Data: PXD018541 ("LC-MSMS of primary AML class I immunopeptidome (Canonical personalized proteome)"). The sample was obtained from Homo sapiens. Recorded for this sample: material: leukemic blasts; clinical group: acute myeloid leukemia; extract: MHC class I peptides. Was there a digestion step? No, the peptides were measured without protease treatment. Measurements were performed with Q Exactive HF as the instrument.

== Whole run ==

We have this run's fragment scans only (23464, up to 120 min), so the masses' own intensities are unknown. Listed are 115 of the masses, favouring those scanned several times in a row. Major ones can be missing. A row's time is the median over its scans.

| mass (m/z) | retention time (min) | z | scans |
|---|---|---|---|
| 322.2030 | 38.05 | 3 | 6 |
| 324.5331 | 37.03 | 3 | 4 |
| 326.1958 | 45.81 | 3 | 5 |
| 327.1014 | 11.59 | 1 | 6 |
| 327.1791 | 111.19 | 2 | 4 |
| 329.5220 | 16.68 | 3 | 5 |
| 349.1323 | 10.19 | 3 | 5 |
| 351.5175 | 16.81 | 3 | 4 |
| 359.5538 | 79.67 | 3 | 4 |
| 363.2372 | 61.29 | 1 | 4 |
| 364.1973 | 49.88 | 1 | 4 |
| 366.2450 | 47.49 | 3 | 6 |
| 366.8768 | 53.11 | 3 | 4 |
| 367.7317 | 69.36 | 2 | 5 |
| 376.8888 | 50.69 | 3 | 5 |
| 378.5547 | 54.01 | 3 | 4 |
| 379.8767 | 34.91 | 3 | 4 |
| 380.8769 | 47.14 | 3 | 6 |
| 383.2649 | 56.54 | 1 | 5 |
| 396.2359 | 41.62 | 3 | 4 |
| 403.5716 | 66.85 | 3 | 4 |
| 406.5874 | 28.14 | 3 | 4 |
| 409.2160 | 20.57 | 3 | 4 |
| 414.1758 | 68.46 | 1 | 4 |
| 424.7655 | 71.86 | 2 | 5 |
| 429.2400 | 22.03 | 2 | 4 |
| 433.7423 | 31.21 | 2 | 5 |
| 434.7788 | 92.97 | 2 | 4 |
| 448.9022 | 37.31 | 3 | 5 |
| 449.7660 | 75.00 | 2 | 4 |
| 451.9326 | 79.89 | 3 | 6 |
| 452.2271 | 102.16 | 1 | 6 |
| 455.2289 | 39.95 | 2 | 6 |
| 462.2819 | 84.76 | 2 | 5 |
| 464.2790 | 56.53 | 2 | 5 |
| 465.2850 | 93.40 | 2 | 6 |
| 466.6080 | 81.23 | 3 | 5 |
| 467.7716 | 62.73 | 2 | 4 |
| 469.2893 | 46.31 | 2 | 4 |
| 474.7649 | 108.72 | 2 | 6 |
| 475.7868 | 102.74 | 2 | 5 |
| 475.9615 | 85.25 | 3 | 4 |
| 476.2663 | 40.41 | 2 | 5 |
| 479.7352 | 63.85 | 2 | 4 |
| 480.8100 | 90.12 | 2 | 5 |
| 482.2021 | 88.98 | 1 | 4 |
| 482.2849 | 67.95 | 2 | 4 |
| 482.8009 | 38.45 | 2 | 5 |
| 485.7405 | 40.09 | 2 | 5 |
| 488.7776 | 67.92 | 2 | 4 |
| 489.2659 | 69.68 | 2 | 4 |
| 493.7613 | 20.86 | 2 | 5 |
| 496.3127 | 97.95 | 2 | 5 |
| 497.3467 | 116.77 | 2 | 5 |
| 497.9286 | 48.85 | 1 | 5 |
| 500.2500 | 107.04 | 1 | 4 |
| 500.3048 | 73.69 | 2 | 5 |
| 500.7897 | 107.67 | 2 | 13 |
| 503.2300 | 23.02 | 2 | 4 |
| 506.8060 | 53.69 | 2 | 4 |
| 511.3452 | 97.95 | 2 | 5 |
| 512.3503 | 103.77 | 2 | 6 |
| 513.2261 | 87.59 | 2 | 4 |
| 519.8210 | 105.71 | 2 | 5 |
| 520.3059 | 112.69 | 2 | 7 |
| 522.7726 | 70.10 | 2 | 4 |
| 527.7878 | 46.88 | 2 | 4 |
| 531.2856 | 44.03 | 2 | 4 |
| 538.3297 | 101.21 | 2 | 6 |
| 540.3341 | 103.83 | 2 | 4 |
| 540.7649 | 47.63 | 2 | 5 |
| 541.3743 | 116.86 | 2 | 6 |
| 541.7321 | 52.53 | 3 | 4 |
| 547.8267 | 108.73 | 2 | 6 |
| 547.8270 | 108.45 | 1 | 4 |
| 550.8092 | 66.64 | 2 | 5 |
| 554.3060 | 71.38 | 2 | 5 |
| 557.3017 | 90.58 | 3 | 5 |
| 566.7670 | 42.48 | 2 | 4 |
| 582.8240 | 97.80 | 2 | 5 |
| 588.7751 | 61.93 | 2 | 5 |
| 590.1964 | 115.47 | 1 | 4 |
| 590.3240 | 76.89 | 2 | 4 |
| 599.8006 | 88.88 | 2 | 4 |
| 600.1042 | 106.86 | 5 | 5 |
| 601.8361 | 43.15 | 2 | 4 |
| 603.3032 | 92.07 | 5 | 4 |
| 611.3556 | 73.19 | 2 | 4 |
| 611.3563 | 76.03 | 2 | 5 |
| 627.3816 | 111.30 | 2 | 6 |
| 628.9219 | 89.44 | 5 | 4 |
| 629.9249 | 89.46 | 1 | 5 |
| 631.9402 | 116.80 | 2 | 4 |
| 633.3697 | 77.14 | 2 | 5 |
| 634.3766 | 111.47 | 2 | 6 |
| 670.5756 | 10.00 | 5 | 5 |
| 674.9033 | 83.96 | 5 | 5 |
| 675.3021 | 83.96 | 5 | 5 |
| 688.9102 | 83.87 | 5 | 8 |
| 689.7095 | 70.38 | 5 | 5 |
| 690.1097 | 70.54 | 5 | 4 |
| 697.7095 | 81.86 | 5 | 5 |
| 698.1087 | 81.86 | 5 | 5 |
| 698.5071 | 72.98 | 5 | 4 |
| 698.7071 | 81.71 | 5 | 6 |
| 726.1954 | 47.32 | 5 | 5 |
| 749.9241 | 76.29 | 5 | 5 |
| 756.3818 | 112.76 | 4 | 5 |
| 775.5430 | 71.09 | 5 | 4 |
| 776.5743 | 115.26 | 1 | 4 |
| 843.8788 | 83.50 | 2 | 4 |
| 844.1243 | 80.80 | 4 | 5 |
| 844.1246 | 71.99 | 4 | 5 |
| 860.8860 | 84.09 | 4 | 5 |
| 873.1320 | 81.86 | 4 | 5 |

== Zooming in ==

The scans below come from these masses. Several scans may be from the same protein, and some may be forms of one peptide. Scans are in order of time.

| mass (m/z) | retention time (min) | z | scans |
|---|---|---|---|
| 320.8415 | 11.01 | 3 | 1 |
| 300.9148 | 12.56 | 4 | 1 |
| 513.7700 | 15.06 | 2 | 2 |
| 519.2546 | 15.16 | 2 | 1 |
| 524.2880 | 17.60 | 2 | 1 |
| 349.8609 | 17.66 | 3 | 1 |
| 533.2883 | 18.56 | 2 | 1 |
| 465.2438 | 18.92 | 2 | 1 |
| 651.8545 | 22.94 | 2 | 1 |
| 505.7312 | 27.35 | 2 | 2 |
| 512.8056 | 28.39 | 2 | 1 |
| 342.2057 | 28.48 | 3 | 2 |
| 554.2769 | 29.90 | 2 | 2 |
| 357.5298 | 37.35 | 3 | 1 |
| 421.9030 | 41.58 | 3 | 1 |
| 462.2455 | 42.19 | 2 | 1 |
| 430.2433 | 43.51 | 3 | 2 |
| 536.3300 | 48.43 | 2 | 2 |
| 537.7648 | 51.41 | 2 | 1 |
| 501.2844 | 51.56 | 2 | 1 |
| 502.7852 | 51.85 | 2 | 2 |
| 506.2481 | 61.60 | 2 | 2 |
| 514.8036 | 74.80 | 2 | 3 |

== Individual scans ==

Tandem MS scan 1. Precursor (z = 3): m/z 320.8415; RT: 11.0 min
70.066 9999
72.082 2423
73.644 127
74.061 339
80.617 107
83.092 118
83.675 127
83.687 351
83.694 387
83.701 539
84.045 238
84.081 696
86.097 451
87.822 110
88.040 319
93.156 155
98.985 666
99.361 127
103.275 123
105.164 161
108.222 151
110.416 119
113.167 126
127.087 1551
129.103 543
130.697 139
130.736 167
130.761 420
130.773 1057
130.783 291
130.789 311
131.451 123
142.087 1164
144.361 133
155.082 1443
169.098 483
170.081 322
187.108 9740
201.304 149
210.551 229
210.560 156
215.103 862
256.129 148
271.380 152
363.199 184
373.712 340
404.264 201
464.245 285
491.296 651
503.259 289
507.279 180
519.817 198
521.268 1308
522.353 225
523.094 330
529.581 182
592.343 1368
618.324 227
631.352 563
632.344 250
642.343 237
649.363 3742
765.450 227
Fragment matches: 74.06 y1 2+, 404.26 y3, 491.30 y4, 592.34 y5, 649.36 y6, 373.71 y7 2+, 215.10 b2, 129.10 y1-H2O, 631.35 y6-H2O, 632.34 y6-NH3, 88.04 a1, 187.11 a2, 127.09 int(PG-CO), 155.08 int(PG), 256.13 int(PGT), 70.07 Imm-P, 72.08 Imm-V, 84.08 Imm-K-NH3
Plausible peptides:
* DVPGTSTRK 99%

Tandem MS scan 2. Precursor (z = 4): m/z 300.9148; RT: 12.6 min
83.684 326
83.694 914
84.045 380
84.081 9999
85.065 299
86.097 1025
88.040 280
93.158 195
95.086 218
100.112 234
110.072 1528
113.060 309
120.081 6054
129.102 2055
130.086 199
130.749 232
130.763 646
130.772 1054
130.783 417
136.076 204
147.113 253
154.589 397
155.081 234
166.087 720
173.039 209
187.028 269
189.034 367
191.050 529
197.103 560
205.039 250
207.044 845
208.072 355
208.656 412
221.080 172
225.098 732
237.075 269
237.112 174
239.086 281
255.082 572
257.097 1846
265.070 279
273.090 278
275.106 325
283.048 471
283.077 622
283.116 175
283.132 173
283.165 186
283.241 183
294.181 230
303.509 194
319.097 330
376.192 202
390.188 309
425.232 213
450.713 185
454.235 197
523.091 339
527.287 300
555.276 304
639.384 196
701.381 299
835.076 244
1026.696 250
Fragment matches: 166.09 y1, 294.18 y2, 701.38 y5, 454.24 b7 2+, 555.28 int(HFRN), 84.08 Imm-K-NH3, 110.07 Imm-H, 120.08 Imm-F
Plausible peptides:
* KSHFRNHKF 90%

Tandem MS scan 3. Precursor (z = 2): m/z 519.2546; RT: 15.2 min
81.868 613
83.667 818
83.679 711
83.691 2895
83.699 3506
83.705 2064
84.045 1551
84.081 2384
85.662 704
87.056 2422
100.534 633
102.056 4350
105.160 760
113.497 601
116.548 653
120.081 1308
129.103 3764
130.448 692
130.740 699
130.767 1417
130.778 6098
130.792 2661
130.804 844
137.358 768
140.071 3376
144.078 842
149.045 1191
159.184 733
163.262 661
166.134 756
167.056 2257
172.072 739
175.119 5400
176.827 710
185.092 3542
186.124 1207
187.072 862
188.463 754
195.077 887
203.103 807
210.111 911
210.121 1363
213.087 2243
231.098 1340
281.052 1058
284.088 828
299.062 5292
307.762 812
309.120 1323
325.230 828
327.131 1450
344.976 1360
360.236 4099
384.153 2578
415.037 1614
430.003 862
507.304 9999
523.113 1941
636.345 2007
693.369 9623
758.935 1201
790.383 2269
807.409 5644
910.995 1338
Fragment matches: 175.12 y1, 360.24 y3, 507.30 y4, 636.35 y5, 693.37 y6, 807.41 y7, 231.10 b2, 790.38 y7-NH3, 213.09 b2-H2O, 327.13 b3-H2O, 384.15 b4-H2O, 102.06 a1, 203.10 a2, 144.08 int(NG-CO), 172.07 int(NG), 186.12 int(GK), 187.07 int(GE), 84.05 Imm-E-H2O, 84.08 Imm-K-NH3, 87.06 Imm-N, 120.08 Imm-F
Plausible peptides:
* ETNGEFGKR 99%

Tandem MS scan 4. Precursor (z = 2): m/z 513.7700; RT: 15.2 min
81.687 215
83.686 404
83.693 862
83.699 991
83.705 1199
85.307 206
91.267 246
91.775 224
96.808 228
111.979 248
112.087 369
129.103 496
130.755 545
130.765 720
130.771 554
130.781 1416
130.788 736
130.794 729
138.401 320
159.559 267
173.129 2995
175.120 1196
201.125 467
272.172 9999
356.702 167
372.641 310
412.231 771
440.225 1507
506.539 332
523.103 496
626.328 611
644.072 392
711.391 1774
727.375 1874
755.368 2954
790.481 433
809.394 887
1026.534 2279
Fragment matches: 175.12 y1, 272.17 y2, 711.39 y6, 201.13 b2, 626.33 b6, 755.37 b7, 809.39 y7-NH3, 173.13 a2, 727.38 a7, 1026.53 p, 440.23 int(GPRE), 112.09 Imm-R-NH3
Plausible peptides:
* TVDGPREPR 98%

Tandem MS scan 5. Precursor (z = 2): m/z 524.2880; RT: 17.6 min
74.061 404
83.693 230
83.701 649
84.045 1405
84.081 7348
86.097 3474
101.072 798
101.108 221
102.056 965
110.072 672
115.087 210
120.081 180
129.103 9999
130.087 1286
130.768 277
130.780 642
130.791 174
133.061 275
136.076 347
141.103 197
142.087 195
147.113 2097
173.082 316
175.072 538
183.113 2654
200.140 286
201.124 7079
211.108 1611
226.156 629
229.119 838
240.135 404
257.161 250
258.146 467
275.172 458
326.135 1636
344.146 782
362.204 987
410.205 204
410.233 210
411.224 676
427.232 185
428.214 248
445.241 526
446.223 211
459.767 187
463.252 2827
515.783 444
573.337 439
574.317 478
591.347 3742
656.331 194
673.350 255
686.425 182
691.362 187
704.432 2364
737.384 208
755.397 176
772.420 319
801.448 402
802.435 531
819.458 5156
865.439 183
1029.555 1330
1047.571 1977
Fragment matches: 147.11 y1, 275.17 y2, 362.20 y3, 463.25 y4, 591.35 y5, 704.43 y6, 819.46 y7, 410.23 y7 2+, 459.77 y8 2+, 229.12 b2, 344.15 b3, 129.10 y1-H2O, 130.09 y1-NH3, 257.16 y2-H2O, 258.15 y2-NH3, 445.24 y4-H2O, 446.22 y4-NH3, 573.34 y5-H2O, 574.32 y5-NH3, 686.43 y6-H2O, 801.45 y7-H2O, 802.44 y7-NH3, 211.11 b2-H2O, 326.14 b3-H2O, 755.40 b7-H2O, 102.06 a1, 201.12 a2, 1047.57 p, 74.06 Imm-T, 84.05 Imm-E-H2O, 84.08 Imm-K-NH3, 86.10 Imm-L/I, 101.07 Imm-Q, 101.11 Imm-K
Plausible peptides:
* EVDIKTSQK 99%

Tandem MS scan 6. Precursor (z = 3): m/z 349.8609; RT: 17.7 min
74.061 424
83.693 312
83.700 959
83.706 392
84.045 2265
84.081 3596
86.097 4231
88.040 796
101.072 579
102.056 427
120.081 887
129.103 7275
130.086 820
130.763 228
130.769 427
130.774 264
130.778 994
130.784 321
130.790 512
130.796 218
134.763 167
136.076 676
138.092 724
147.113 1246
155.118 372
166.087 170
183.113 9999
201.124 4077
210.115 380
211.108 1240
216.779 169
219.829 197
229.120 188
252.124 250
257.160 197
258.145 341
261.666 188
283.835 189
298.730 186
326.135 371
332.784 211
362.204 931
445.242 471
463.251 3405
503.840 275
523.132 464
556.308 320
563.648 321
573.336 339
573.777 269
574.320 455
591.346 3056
The same neutral mass as scan 5, at another charge and at about the same time. Shared peaks include scan 5's b2, y1, y3, y4 and y5.
Fragment matches: 147.11 y1, 74.06 y1 2+, 138.09 y2 2+, 362.20 y3, 463.25 y4, 591.35 y5, 229.12 b2, 129.10 y1-H2O, 130.09 y1-NH3, 257.16 y2-H2O, 258.15 y2-NH3, 445.24 y4-H2O, 573.34 y5-H2O, 574.32 y5-NH3, 211.11 b2-H2O, 326.14 b3-H2O, 102.06 a1, 201.12 a2, 84.05 Imm-E-H2O, 84.08 Imm-K-NH3, 86.10 Imm-L/I, 88.04 Imm-D, 101.07 Imm-Q
Plausible peptides:
* EVDIKTSQK 99%

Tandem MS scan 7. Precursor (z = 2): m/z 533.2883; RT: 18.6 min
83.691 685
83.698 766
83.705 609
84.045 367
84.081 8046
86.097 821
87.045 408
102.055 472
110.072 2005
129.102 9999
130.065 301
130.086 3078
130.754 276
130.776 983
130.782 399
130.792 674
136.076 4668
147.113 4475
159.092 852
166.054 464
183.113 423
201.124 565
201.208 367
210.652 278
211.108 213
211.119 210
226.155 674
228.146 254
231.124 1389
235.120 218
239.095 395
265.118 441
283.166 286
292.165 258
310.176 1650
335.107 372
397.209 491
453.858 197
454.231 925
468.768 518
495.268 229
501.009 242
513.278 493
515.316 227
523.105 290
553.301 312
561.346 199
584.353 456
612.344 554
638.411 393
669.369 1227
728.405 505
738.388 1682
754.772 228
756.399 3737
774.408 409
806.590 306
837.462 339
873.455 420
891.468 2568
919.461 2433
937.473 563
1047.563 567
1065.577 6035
Fragment matches: 147.11 y1, 310.18 y2, 397.21 y3, 454.23 y4, 553.30 y5, 837.46 y7, 468.77 y8 2+, 513.28 b4, 612.34 b5, 669.37 b6, 756.40 b7, 919.46 b8, 129.10 y1-H2O, 130.09 y1-NH3, 292.17 y2-H2O, 211.11 b2-H2O, 495.27 b4-H2O, 738.39 b7-H2O, 102.06 a1, 201.12 a2, 584.35 a5, 728.41 a7, 891.47 a8, 1065.58 p, 84.05 Imm-E-H2O, 84.08 Imm-K-NH3, 136.08 Imm-Y
Plausible peptides:
* EVRQVGSYK 99%

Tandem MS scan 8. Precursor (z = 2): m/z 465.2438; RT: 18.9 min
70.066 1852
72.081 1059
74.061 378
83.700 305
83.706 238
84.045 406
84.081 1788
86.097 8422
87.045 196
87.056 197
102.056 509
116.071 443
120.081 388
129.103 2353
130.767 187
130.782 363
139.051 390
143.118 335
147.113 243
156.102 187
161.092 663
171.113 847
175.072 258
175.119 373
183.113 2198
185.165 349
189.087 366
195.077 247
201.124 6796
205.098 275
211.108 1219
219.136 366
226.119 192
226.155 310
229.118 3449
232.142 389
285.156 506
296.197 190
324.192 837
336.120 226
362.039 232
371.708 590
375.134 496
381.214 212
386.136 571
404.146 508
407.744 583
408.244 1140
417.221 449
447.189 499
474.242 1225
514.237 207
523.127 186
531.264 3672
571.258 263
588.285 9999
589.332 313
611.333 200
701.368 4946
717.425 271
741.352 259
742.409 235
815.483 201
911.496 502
Fragment matches: 175.12 y1, 232.14 y2, 417.22 y4, 474.24 y5, 531.26 y6, 588.29 y7, 701.37 y8, 229.12 b2, 514.24 y6-NH3, 571.26 y7-NH3, 211.11 b2-H2O, 324.19 b3-H2O, 381.21 b4-H2O, 102.06 a1, 201.12 a2, 143.12 int(LG-CO), 171.11 int(LG), 285.16 int(LGGG), 72.08 Imm-V, 84.05 Imm-E-H2O, 86.10 Imm-L/I
Plausible peptides:
* EVLGGGGQGR 99%

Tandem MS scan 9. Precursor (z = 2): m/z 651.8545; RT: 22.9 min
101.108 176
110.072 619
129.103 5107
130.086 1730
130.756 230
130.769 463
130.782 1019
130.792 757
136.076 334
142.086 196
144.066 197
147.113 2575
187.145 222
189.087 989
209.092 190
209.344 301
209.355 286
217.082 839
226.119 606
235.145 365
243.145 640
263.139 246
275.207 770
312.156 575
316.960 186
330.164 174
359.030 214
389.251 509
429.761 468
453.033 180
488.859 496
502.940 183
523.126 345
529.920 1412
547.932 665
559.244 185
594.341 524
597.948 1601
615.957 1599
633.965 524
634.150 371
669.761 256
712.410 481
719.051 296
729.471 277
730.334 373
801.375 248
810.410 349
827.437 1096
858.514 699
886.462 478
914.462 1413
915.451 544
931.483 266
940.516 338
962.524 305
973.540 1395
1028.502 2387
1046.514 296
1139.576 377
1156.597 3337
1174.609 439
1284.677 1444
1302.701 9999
Fragment matches: 147.11 y1, 275.21 y2, 389.25 y3, 729.47 y6, 858.51 y7, 429.76 y7 2+, 973.54 y8, 594.34 y10 2+, 217.08 b2, 330.16 b3, 730.33 b6, 801.38 b7, 914.46 b8, 1028.50 b9, 1156.60 b10, 129.10 y1-H2O, 130.09 y1-NH3, 312.16 b3-H2O, 1139.58 b10-NH3, 189.09 a2, 886.46 a8, 1302.70 p, 101.11 Imm-K
Plausible peptides:
* DTIDERAINKK 99%

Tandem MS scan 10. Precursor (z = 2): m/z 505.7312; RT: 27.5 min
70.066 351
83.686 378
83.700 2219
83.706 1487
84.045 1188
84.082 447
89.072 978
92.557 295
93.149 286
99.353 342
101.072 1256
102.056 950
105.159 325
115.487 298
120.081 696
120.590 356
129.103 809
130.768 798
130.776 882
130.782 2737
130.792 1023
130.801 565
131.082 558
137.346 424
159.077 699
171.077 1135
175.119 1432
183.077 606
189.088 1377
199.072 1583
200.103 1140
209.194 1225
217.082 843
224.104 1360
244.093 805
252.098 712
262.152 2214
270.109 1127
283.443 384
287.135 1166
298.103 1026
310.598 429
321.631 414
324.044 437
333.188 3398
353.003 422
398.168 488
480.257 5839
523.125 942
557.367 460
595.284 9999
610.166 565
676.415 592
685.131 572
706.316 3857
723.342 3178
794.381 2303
Fragment matches: 175.12 y1, 262.15 y2, 333.19 y3, 480.26 y4, 595.28 y5, 723.34 y6, 794.38 y7, 217.08 b2, 706.32 y6-NH3, 199.07 b2-H2O, 270.11 b3-H2O, 398.17 b4-H2O, 102.06 a1, 189.09 a2, 131.08 int(SA-CO), 159.08 int(SA), 200.10 int(AQ), 244.09 int(QD), 287.14 int(SAQ), 84.05 Imm-E-H2O, 101.07 Imm-Q, 120.08 Imm-F
Plausible peptides:
* ESAQDFASR 99%

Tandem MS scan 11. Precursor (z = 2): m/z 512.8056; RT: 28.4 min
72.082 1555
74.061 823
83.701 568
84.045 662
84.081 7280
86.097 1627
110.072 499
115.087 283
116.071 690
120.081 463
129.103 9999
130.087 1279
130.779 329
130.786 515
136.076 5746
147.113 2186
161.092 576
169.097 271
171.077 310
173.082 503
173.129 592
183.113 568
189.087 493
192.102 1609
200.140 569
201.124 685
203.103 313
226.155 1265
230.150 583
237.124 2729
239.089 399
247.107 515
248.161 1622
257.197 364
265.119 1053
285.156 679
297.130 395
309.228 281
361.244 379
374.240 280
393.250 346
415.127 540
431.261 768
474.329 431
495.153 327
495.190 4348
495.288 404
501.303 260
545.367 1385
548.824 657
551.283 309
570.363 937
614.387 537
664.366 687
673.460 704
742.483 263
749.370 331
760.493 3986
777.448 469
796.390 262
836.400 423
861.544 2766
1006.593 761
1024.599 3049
Fragment matches: 147.11 y1, 248.16 y2, 361.24 y3, 474.33 y4, 545.37 y5, 673.46 y6, 760.49 y7, 861.54 y8, 265.12 b2, 551.28 b5, 664.37 b6, 777.45 b7, 129.10 y1-H2O, 130.09 y1-NH3, 230.15 y2-H2O, 742.48 y7-H2O, 247.11 b2-H2O, 237.12 a2, 1024.60 p, 74.06 Imm-T, 84.08 Imm-K-NH3, 86.10 Imm-L/I, 136.08 Imm-Y
Plausible peptides:
* YTSKALITK 99%

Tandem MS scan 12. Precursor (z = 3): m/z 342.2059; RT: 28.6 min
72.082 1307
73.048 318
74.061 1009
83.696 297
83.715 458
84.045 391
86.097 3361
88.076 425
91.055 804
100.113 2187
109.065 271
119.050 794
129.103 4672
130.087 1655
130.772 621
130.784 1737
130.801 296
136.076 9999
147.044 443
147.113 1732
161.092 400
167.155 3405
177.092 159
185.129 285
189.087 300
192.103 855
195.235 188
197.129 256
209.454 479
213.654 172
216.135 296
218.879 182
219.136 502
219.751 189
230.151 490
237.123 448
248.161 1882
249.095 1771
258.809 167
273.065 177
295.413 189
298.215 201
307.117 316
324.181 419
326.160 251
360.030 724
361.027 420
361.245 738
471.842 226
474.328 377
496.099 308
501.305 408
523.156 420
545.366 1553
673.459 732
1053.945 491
Same neutral mass as scan 11, in a different charge state and at about the same time. The peaks in common include scan 11's y1, y2, y3, y4, y5 and y6.
Fragment matches: 147.11 y1, 74.06 y1 2+, 248.16 y2, 361.25 y3, 474.33 y4, 545.37 y5, 673.46 y6, 129.10 y1-H2O, 130.09 y1-NH3, 230.15 y2-H2O, 237.12 a2, 161.09 int(TS-CO), 185.13 int(AL), 189.09 int(TS), 216.14 int(SK), 298.22 int(ALI), 86.10 Imm-L/I, 136.08 Imm-Y
Plausible peptides:
* YTSKALITK 99%

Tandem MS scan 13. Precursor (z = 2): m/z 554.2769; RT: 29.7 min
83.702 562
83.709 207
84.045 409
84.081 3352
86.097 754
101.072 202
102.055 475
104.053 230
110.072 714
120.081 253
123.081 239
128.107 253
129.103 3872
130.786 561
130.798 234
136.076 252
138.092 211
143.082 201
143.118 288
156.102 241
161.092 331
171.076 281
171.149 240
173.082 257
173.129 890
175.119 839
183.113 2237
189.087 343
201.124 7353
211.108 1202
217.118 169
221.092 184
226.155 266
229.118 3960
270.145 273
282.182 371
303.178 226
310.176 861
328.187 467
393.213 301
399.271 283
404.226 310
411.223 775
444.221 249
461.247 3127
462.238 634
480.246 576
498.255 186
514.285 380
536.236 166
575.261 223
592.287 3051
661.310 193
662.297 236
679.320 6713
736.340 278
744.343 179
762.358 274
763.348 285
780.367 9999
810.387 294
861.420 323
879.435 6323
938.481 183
Fragment matches: 175.12 y1, 303.18 y2, 404.23 y3, 461.25 y4, 592.29 y5, 679.32 y6, 780.37 y7, 879.44 y8, 229.12 b2, 328.19 b3, 444.22 y4-NH3, 575.26 y5-NH3, 661.31 y6-H2O, 662.30 y6-NH3, 762.36 y7-H2O, 763.35 y7-NH3, 861.42 y8-H2O, 211.11 b2-H2O, 310.18 b3-H2O, 411.22 b4-H2O, 498.26 b5-H2O, 102.06 a1, 201.12 a2, 161.09 int(TS-CO), 171.08 int(TS-H2O), 189.09 int(TS), 84.05 Imm-E-H2O, 101.07 Imm-Q, 104.05 Imm-M
Plausible peptides:
* EVVTSMGTQR 99%

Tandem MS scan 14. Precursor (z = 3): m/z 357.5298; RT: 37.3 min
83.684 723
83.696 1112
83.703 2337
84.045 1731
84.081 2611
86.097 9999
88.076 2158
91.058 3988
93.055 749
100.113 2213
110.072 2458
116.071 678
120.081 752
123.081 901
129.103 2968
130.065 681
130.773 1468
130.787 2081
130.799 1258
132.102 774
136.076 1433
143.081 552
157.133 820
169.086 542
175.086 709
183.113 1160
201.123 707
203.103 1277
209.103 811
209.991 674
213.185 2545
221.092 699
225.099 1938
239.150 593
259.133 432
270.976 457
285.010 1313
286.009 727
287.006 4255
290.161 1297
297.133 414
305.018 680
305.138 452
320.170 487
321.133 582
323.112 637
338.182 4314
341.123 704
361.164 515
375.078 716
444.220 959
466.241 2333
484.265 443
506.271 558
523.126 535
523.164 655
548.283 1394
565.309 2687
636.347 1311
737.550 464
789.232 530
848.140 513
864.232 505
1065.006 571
Fragment matches: 466.24 y3, 565.31 y4, 636.35 y5, 225.10 b2, 338.18 b3, 506.27 b5, 548.28 y4-NH3, 320.17 b3-H2O, 84.05 Imm-Q-NH3, 86.10 Imm-L/I, 110.07 Imm-H, 136.08 Imm-Y
Plausible peptides:
* HSLPAVRQY 99%

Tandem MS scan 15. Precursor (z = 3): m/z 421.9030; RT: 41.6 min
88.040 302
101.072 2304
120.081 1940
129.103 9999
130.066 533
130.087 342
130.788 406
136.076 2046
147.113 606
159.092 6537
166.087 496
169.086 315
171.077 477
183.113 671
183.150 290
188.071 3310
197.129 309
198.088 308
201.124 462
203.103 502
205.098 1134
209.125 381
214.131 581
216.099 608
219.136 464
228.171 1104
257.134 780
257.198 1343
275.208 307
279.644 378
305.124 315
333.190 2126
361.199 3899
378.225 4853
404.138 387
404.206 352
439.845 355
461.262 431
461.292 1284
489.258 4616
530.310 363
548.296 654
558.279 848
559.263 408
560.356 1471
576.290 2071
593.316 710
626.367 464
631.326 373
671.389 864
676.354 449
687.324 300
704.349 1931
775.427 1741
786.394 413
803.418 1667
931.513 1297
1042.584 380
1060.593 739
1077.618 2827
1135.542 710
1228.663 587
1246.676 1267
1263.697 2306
Fragment matches: 205.10 y1, 333.19 y2, 461.29 y3, 560.36 y4, 214.13 b2, 361.20 b3, 489.26 b4, 576.29 b5, 704.35 b6, 803.42 b7, 931.51 b8, 530.31 b9 2+, 671.39 y5-NH3, 558.28 b5-H2O, 559.26 b5-NH3, 279.64 b5-H2O 2+, 687.32 b6-NH3, 786.39 b7-NH3, 1042.58 b9-NH3, 461.26 a4, 548.30 a5, 676.35 a6, 775.43 a7, 1263.70 p, 198.09 int(QS-H2O), 216.10 int(QS), 228.17 int(VK), 257.20 int(KK), 101.07 Imm-Q, 120.08 Imm-F, 159.09 Imm-W
Plausible peptides:
* RGFQSQVKKW 99%

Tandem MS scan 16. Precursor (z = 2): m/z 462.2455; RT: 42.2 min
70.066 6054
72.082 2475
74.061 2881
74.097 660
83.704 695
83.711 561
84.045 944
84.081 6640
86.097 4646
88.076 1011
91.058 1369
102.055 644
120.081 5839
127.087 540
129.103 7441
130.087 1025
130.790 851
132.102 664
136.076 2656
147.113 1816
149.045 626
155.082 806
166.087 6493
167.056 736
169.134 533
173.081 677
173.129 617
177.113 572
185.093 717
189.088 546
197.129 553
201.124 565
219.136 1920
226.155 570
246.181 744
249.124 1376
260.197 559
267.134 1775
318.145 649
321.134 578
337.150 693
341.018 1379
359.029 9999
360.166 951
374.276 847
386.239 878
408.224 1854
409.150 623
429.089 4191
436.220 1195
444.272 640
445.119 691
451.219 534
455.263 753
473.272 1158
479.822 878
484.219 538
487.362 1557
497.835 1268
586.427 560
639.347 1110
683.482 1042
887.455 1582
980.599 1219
Fragment matches: 166.09 y1, 267.13 y2, 451.22 y4, 386.24 b4, 473.27 b5, 249.12 y2-H2O, 455.26 b5-H2O, 639.35 b7-H2O, 70.07 Imm-P, 72.08 Imm-V, 74.06 Imm-T, 84.08 Imm-K-NH3, 120.08 Imm-F
Plausible peptides:
* KSAVSPSTF 99%

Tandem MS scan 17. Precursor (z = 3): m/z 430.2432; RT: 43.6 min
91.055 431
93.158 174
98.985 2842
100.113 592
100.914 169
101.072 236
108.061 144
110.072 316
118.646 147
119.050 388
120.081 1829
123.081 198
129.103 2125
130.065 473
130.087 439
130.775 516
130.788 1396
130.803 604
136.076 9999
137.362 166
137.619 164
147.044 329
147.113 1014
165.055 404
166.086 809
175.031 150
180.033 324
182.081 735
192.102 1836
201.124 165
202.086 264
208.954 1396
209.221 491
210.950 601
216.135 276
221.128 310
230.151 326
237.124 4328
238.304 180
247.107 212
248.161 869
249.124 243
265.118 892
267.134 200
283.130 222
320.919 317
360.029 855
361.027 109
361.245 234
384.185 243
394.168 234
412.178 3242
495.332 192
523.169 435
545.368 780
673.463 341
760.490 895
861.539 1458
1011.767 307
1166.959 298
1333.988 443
Compared with scan 11, this peptide measures about 264.11 Da heavier. Shared peaks include scan 11's b2, y1, y2, y3, y5, y6, y7 and y8.
Fragment matches: 147.11 y1, 248.16 y2, 361.25 y3, 545.37 y5, 673.46 y6, 760.49 y7, 861.54 y8, 265.12 b2, 129.10 y1-H2O, 130.09 y1-NH3, 230.15 y2-H2O, 247.11 b2-H2O, 237.12 a2, 216.14 int(SK), 136.08 Imm-Y
Plausible peptides:
* YTYTSKALITK 99%

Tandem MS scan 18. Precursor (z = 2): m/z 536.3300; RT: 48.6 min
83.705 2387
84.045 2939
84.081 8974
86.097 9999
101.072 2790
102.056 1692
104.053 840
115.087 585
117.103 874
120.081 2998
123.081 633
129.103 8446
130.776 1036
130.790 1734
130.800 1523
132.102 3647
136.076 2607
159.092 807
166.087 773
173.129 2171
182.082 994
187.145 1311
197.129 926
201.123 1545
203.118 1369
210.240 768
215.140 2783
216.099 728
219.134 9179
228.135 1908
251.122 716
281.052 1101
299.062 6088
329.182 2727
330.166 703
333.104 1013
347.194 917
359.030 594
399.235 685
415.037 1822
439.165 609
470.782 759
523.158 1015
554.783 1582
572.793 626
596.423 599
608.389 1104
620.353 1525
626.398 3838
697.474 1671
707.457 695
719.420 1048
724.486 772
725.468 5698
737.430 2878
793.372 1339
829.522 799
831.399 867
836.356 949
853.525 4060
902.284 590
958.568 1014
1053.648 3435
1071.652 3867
Fragment matches: 132.10 y1, 219.13 y2, 347.19 y3, 829.52 y7, 399.24 b3, 626.40 b5, 725.47 b6, 853.53 b7, 470.78 b8 2+, 201.12 y2-H2O, 329.18 y3-H2O, 330.17 y3-NH3, 608.39 b5-H2O, 707.46 b6-H2O, 102.06 a1, 215.14 a2, 697.47 a6, 1071.65 p, 84.05 Imm-E-H2O, 84.08 Imm-K-NH3, 86.10 Imm-L/I, 101.07 Imm-Q
Plausible peptides:
* EIRKVVQSL 99%

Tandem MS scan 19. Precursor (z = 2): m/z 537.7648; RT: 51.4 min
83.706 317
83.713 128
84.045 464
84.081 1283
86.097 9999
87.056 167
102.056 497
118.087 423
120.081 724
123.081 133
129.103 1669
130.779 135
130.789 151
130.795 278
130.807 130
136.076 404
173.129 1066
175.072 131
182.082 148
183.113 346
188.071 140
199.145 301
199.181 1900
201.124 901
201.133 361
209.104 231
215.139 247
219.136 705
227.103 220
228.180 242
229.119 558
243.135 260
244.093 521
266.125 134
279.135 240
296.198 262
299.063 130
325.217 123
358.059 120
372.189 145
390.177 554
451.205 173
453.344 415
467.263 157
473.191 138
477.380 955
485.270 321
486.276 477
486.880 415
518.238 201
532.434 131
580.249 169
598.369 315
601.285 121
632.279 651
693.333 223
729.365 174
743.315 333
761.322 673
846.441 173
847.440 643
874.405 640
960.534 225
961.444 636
Fragment matches: 182.08 y1, 390.18 y3, 518.24 y5, 632.28 y6, 761.32 y7, 874.41 y8, 961.44 y9, 201.12 b2, 743.32 y7-H2O, 183.11 b2-H2O, 296.20 b3-H2O, 173.13 a2, 209.10 int(AH), 215.14 int(LE-CO), 243.14 int(LE), 244.09 int(EN), 266.13 int(GAH), 84.05 Imm-E-H2O, 86.10 Imm-L/I, 87.06 Imm-N, 102.06 Imm-E, 136.08 Imm-Y
Plausible peptides:
* LSLENGAHAY 99%

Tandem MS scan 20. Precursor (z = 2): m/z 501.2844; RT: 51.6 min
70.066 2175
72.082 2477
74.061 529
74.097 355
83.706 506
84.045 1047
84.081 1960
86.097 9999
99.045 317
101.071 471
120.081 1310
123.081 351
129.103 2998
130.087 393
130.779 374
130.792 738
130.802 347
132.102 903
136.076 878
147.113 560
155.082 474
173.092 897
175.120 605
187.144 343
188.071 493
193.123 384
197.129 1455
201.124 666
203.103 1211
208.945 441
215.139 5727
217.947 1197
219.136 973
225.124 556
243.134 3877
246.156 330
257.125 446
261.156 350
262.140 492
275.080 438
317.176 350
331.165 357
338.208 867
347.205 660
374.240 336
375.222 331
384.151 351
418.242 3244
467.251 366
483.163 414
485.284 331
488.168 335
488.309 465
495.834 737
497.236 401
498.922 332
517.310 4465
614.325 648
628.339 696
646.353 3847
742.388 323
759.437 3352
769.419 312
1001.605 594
Fragment matches: 175.12 y1, 246.16 y2, 347.21 y3, 418.24 y4, 517.31 y5, 646.35 y6, 759.44 y7, 243.13 b2, 628.34 y6-H2O, 225.12 b2-H2O, 338.21 b3-H2O, 467.25 b4-H2O, 215.14 a2, 155.08 int(AT-H2O), 173.09 int(AT), 72.08 Imm-V, 74.06 Imm-T, 84.05 Imm-E-H2O, 86.10 Imm-L/I
Plausible peptides:
* EILEVATAR 99%

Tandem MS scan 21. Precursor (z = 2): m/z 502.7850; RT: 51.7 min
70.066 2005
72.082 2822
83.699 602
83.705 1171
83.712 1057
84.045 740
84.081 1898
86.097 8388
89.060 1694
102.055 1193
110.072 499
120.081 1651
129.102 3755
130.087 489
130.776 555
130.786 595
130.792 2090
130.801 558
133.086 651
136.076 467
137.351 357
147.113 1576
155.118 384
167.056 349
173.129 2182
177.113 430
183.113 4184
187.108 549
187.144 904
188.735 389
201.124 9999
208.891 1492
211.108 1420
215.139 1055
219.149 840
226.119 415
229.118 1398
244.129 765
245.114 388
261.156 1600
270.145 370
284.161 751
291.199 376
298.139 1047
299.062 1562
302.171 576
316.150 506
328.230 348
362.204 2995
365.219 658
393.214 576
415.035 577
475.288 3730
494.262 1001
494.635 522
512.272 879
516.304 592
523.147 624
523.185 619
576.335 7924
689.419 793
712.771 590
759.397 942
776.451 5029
Fragment matches: 147.11 y1, 261.16 y2, 362.20 y3, 475.29 y4, 576.34 y5, 689.42 y6, 776.45 y7, 229.12 b2, 316.15 b3, 129.10 y1-H2O, 130.09 y1-NH3, 244.13 y2-NH3, 211.11 b2-H2O, 298.14 b3-H2O, 512.27 b5-H2O, 102.06 a1, 201.12 a2, 187.11 int(VS), 187.14 int(LT-CO), 215.14 int(LT), 284.16 int(SLT-H2O), 302.17 int(SLT), 72.08 Imm-V, 84.05 Imm-E-H2O, 84.08 Imm-K-NH3, 86.10 Imm-L/I
Plausible peptides:
* EVSLTLTNK 99%

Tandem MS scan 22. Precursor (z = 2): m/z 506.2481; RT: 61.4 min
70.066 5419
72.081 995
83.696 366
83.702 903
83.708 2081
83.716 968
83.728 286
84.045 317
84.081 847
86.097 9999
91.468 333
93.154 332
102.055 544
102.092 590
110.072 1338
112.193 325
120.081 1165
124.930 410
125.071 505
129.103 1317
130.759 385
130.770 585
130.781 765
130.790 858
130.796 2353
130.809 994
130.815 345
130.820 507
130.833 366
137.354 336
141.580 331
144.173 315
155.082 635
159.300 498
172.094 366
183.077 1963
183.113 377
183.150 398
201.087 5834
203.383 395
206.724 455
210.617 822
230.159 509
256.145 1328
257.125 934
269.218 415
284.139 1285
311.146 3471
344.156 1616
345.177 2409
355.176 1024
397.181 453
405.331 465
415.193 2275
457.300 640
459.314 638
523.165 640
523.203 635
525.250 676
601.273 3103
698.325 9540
Fragment matches: 257.13 y2, 344.16 y3, 415.19 y4, 601.27 y5, 698.33 y6, 201.09 b2, 397.18 y4-H2O, 183.08 b2-H2O, 102.06 a1, 256.15 int(PW-CO), 284.14 int(PW), 355.18 int(PWA), 70.07 Imm-P, 84.05 Imm-E-H2O, 86.10 Imm-L/I, 110.07 Imm-H
Plausible peptides:
* EALPWASTH 99%

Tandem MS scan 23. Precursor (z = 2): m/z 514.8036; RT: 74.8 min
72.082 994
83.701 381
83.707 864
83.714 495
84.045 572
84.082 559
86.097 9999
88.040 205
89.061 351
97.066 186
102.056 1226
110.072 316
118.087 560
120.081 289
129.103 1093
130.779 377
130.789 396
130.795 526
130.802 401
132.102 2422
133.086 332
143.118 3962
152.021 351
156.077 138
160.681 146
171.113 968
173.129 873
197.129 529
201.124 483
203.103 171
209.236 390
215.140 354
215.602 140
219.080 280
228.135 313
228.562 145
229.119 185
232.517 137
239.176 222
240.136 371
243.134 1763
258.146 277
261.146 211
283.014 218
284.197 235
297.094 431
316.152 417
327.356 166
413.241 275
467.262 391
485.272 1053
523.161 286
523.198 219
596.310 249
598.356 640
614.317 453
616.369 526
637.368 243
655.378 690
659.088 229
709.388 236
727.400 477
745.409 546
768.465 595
Fragment matches: 132.10 y1, 261.15 y2, 616.37 y5, 745.41 y6, 171.11 b2, 284.20 b3, 413.24 b4, 655.38 b6, 768.47 b7, 243.13 y2-H2O, 598.36 y5-H2O, 727.40 y6-H2O, 637.37 b6-H2O, 143.12 a2, 228.14 int(NI), 240.14 int(EK-H2O), 258.15 int(EK), 485.27 int(IEKN), 84.05 Imm-E-H2O, 84.08 Imm-K-NH3, 86.10 Imm-L/I, 102.06 Imm-E
Plausible peptides:
* GLIEKNIEL 98%

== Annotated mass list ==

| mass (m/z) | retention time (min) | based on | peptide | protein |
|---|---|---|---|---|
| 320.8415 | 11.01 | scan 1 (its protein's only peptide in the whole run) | DVPGTSTRK | PHIP (rests on one peptide) |
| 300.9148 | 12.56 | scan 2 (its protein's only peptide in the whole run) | KSHFRNHKF | TJAP1 (rests on one peptide) |
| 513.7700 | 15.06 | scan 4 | TVDGPREPR | RUNX1 (or a close relative) |
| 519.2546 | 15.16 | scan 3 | ETNGEFGKR | HNRNPK |
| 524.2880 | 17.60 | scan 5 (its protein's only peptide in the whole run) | EVDIKTSQK | MIDEAS (rests on one peptide) |
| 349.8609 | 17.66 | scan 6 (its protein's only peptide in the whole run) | EVDIKTSQK | MIDEAS (rests on one peptide) |
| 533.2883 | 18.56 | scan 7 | EVRQVGSYK | ILF2 |
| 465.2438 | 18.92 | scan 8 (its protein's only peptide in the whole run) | EVLGGGGQGR | PIK3C2B (rests on one peptide) |
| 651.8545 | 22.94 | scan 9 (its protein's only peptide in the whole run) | DTIDERAINKK | PLS1 (or a close relative) (rests on one peptide) |
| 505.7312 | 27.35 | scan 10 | ESAQDFASR | VMP1 |
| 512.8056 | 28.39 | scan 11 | YTSKALITK | KLHL6 |
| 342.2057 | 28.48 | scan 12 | YTSKALITK | KLHL6 |
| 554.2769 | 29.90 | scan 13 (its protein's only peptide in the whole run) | EVVTSMGTQR | KLHL12 (rests on one peptide) |
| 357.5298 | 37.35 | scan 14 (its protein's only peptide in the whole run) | HSLPAVRQY | PSMD6 (rests on one peptide) |
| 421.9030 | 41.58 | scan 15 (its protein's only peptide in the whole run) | RGFQSQVKKW | RRP8 (rests on one peptide) |
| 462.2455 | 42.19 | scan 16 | KSAVSPSTF | LRBA |
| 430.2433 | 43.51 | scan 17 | YTYTSKALITK | KLHL6 |
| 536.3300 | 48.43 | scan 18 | EIRKVVQSL | TSN |
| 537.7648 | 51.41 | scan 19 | LSLENGAHAY | DNMT1 |
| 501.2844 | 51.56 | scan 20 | EILEVATAR | NFATC2IP |
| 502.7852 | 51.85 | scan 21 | EVSLTLTNK | IQGAP1 (or a close relative) |
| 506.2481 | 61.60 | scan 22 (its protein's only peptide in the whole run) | EALPWASTH | PAQR8 (rests on one peptide) |
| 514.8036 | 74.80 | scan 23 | GLIEKNIEL | DNMT1 |

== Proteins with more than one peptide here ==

- Scans 11, 12 and 17: 2 peptides of Kelch-like protein 6 (KLHL6, Q8WZ60). These scans cover residues 129-139 of its 621 residues.
- Scans 19 and 23: 2 peptides of DNA (cytosine-5)-methyltransferase 1 (DNMT1, P26358). These scans cover residues 90-99 and 425-433 of its 1616 residues.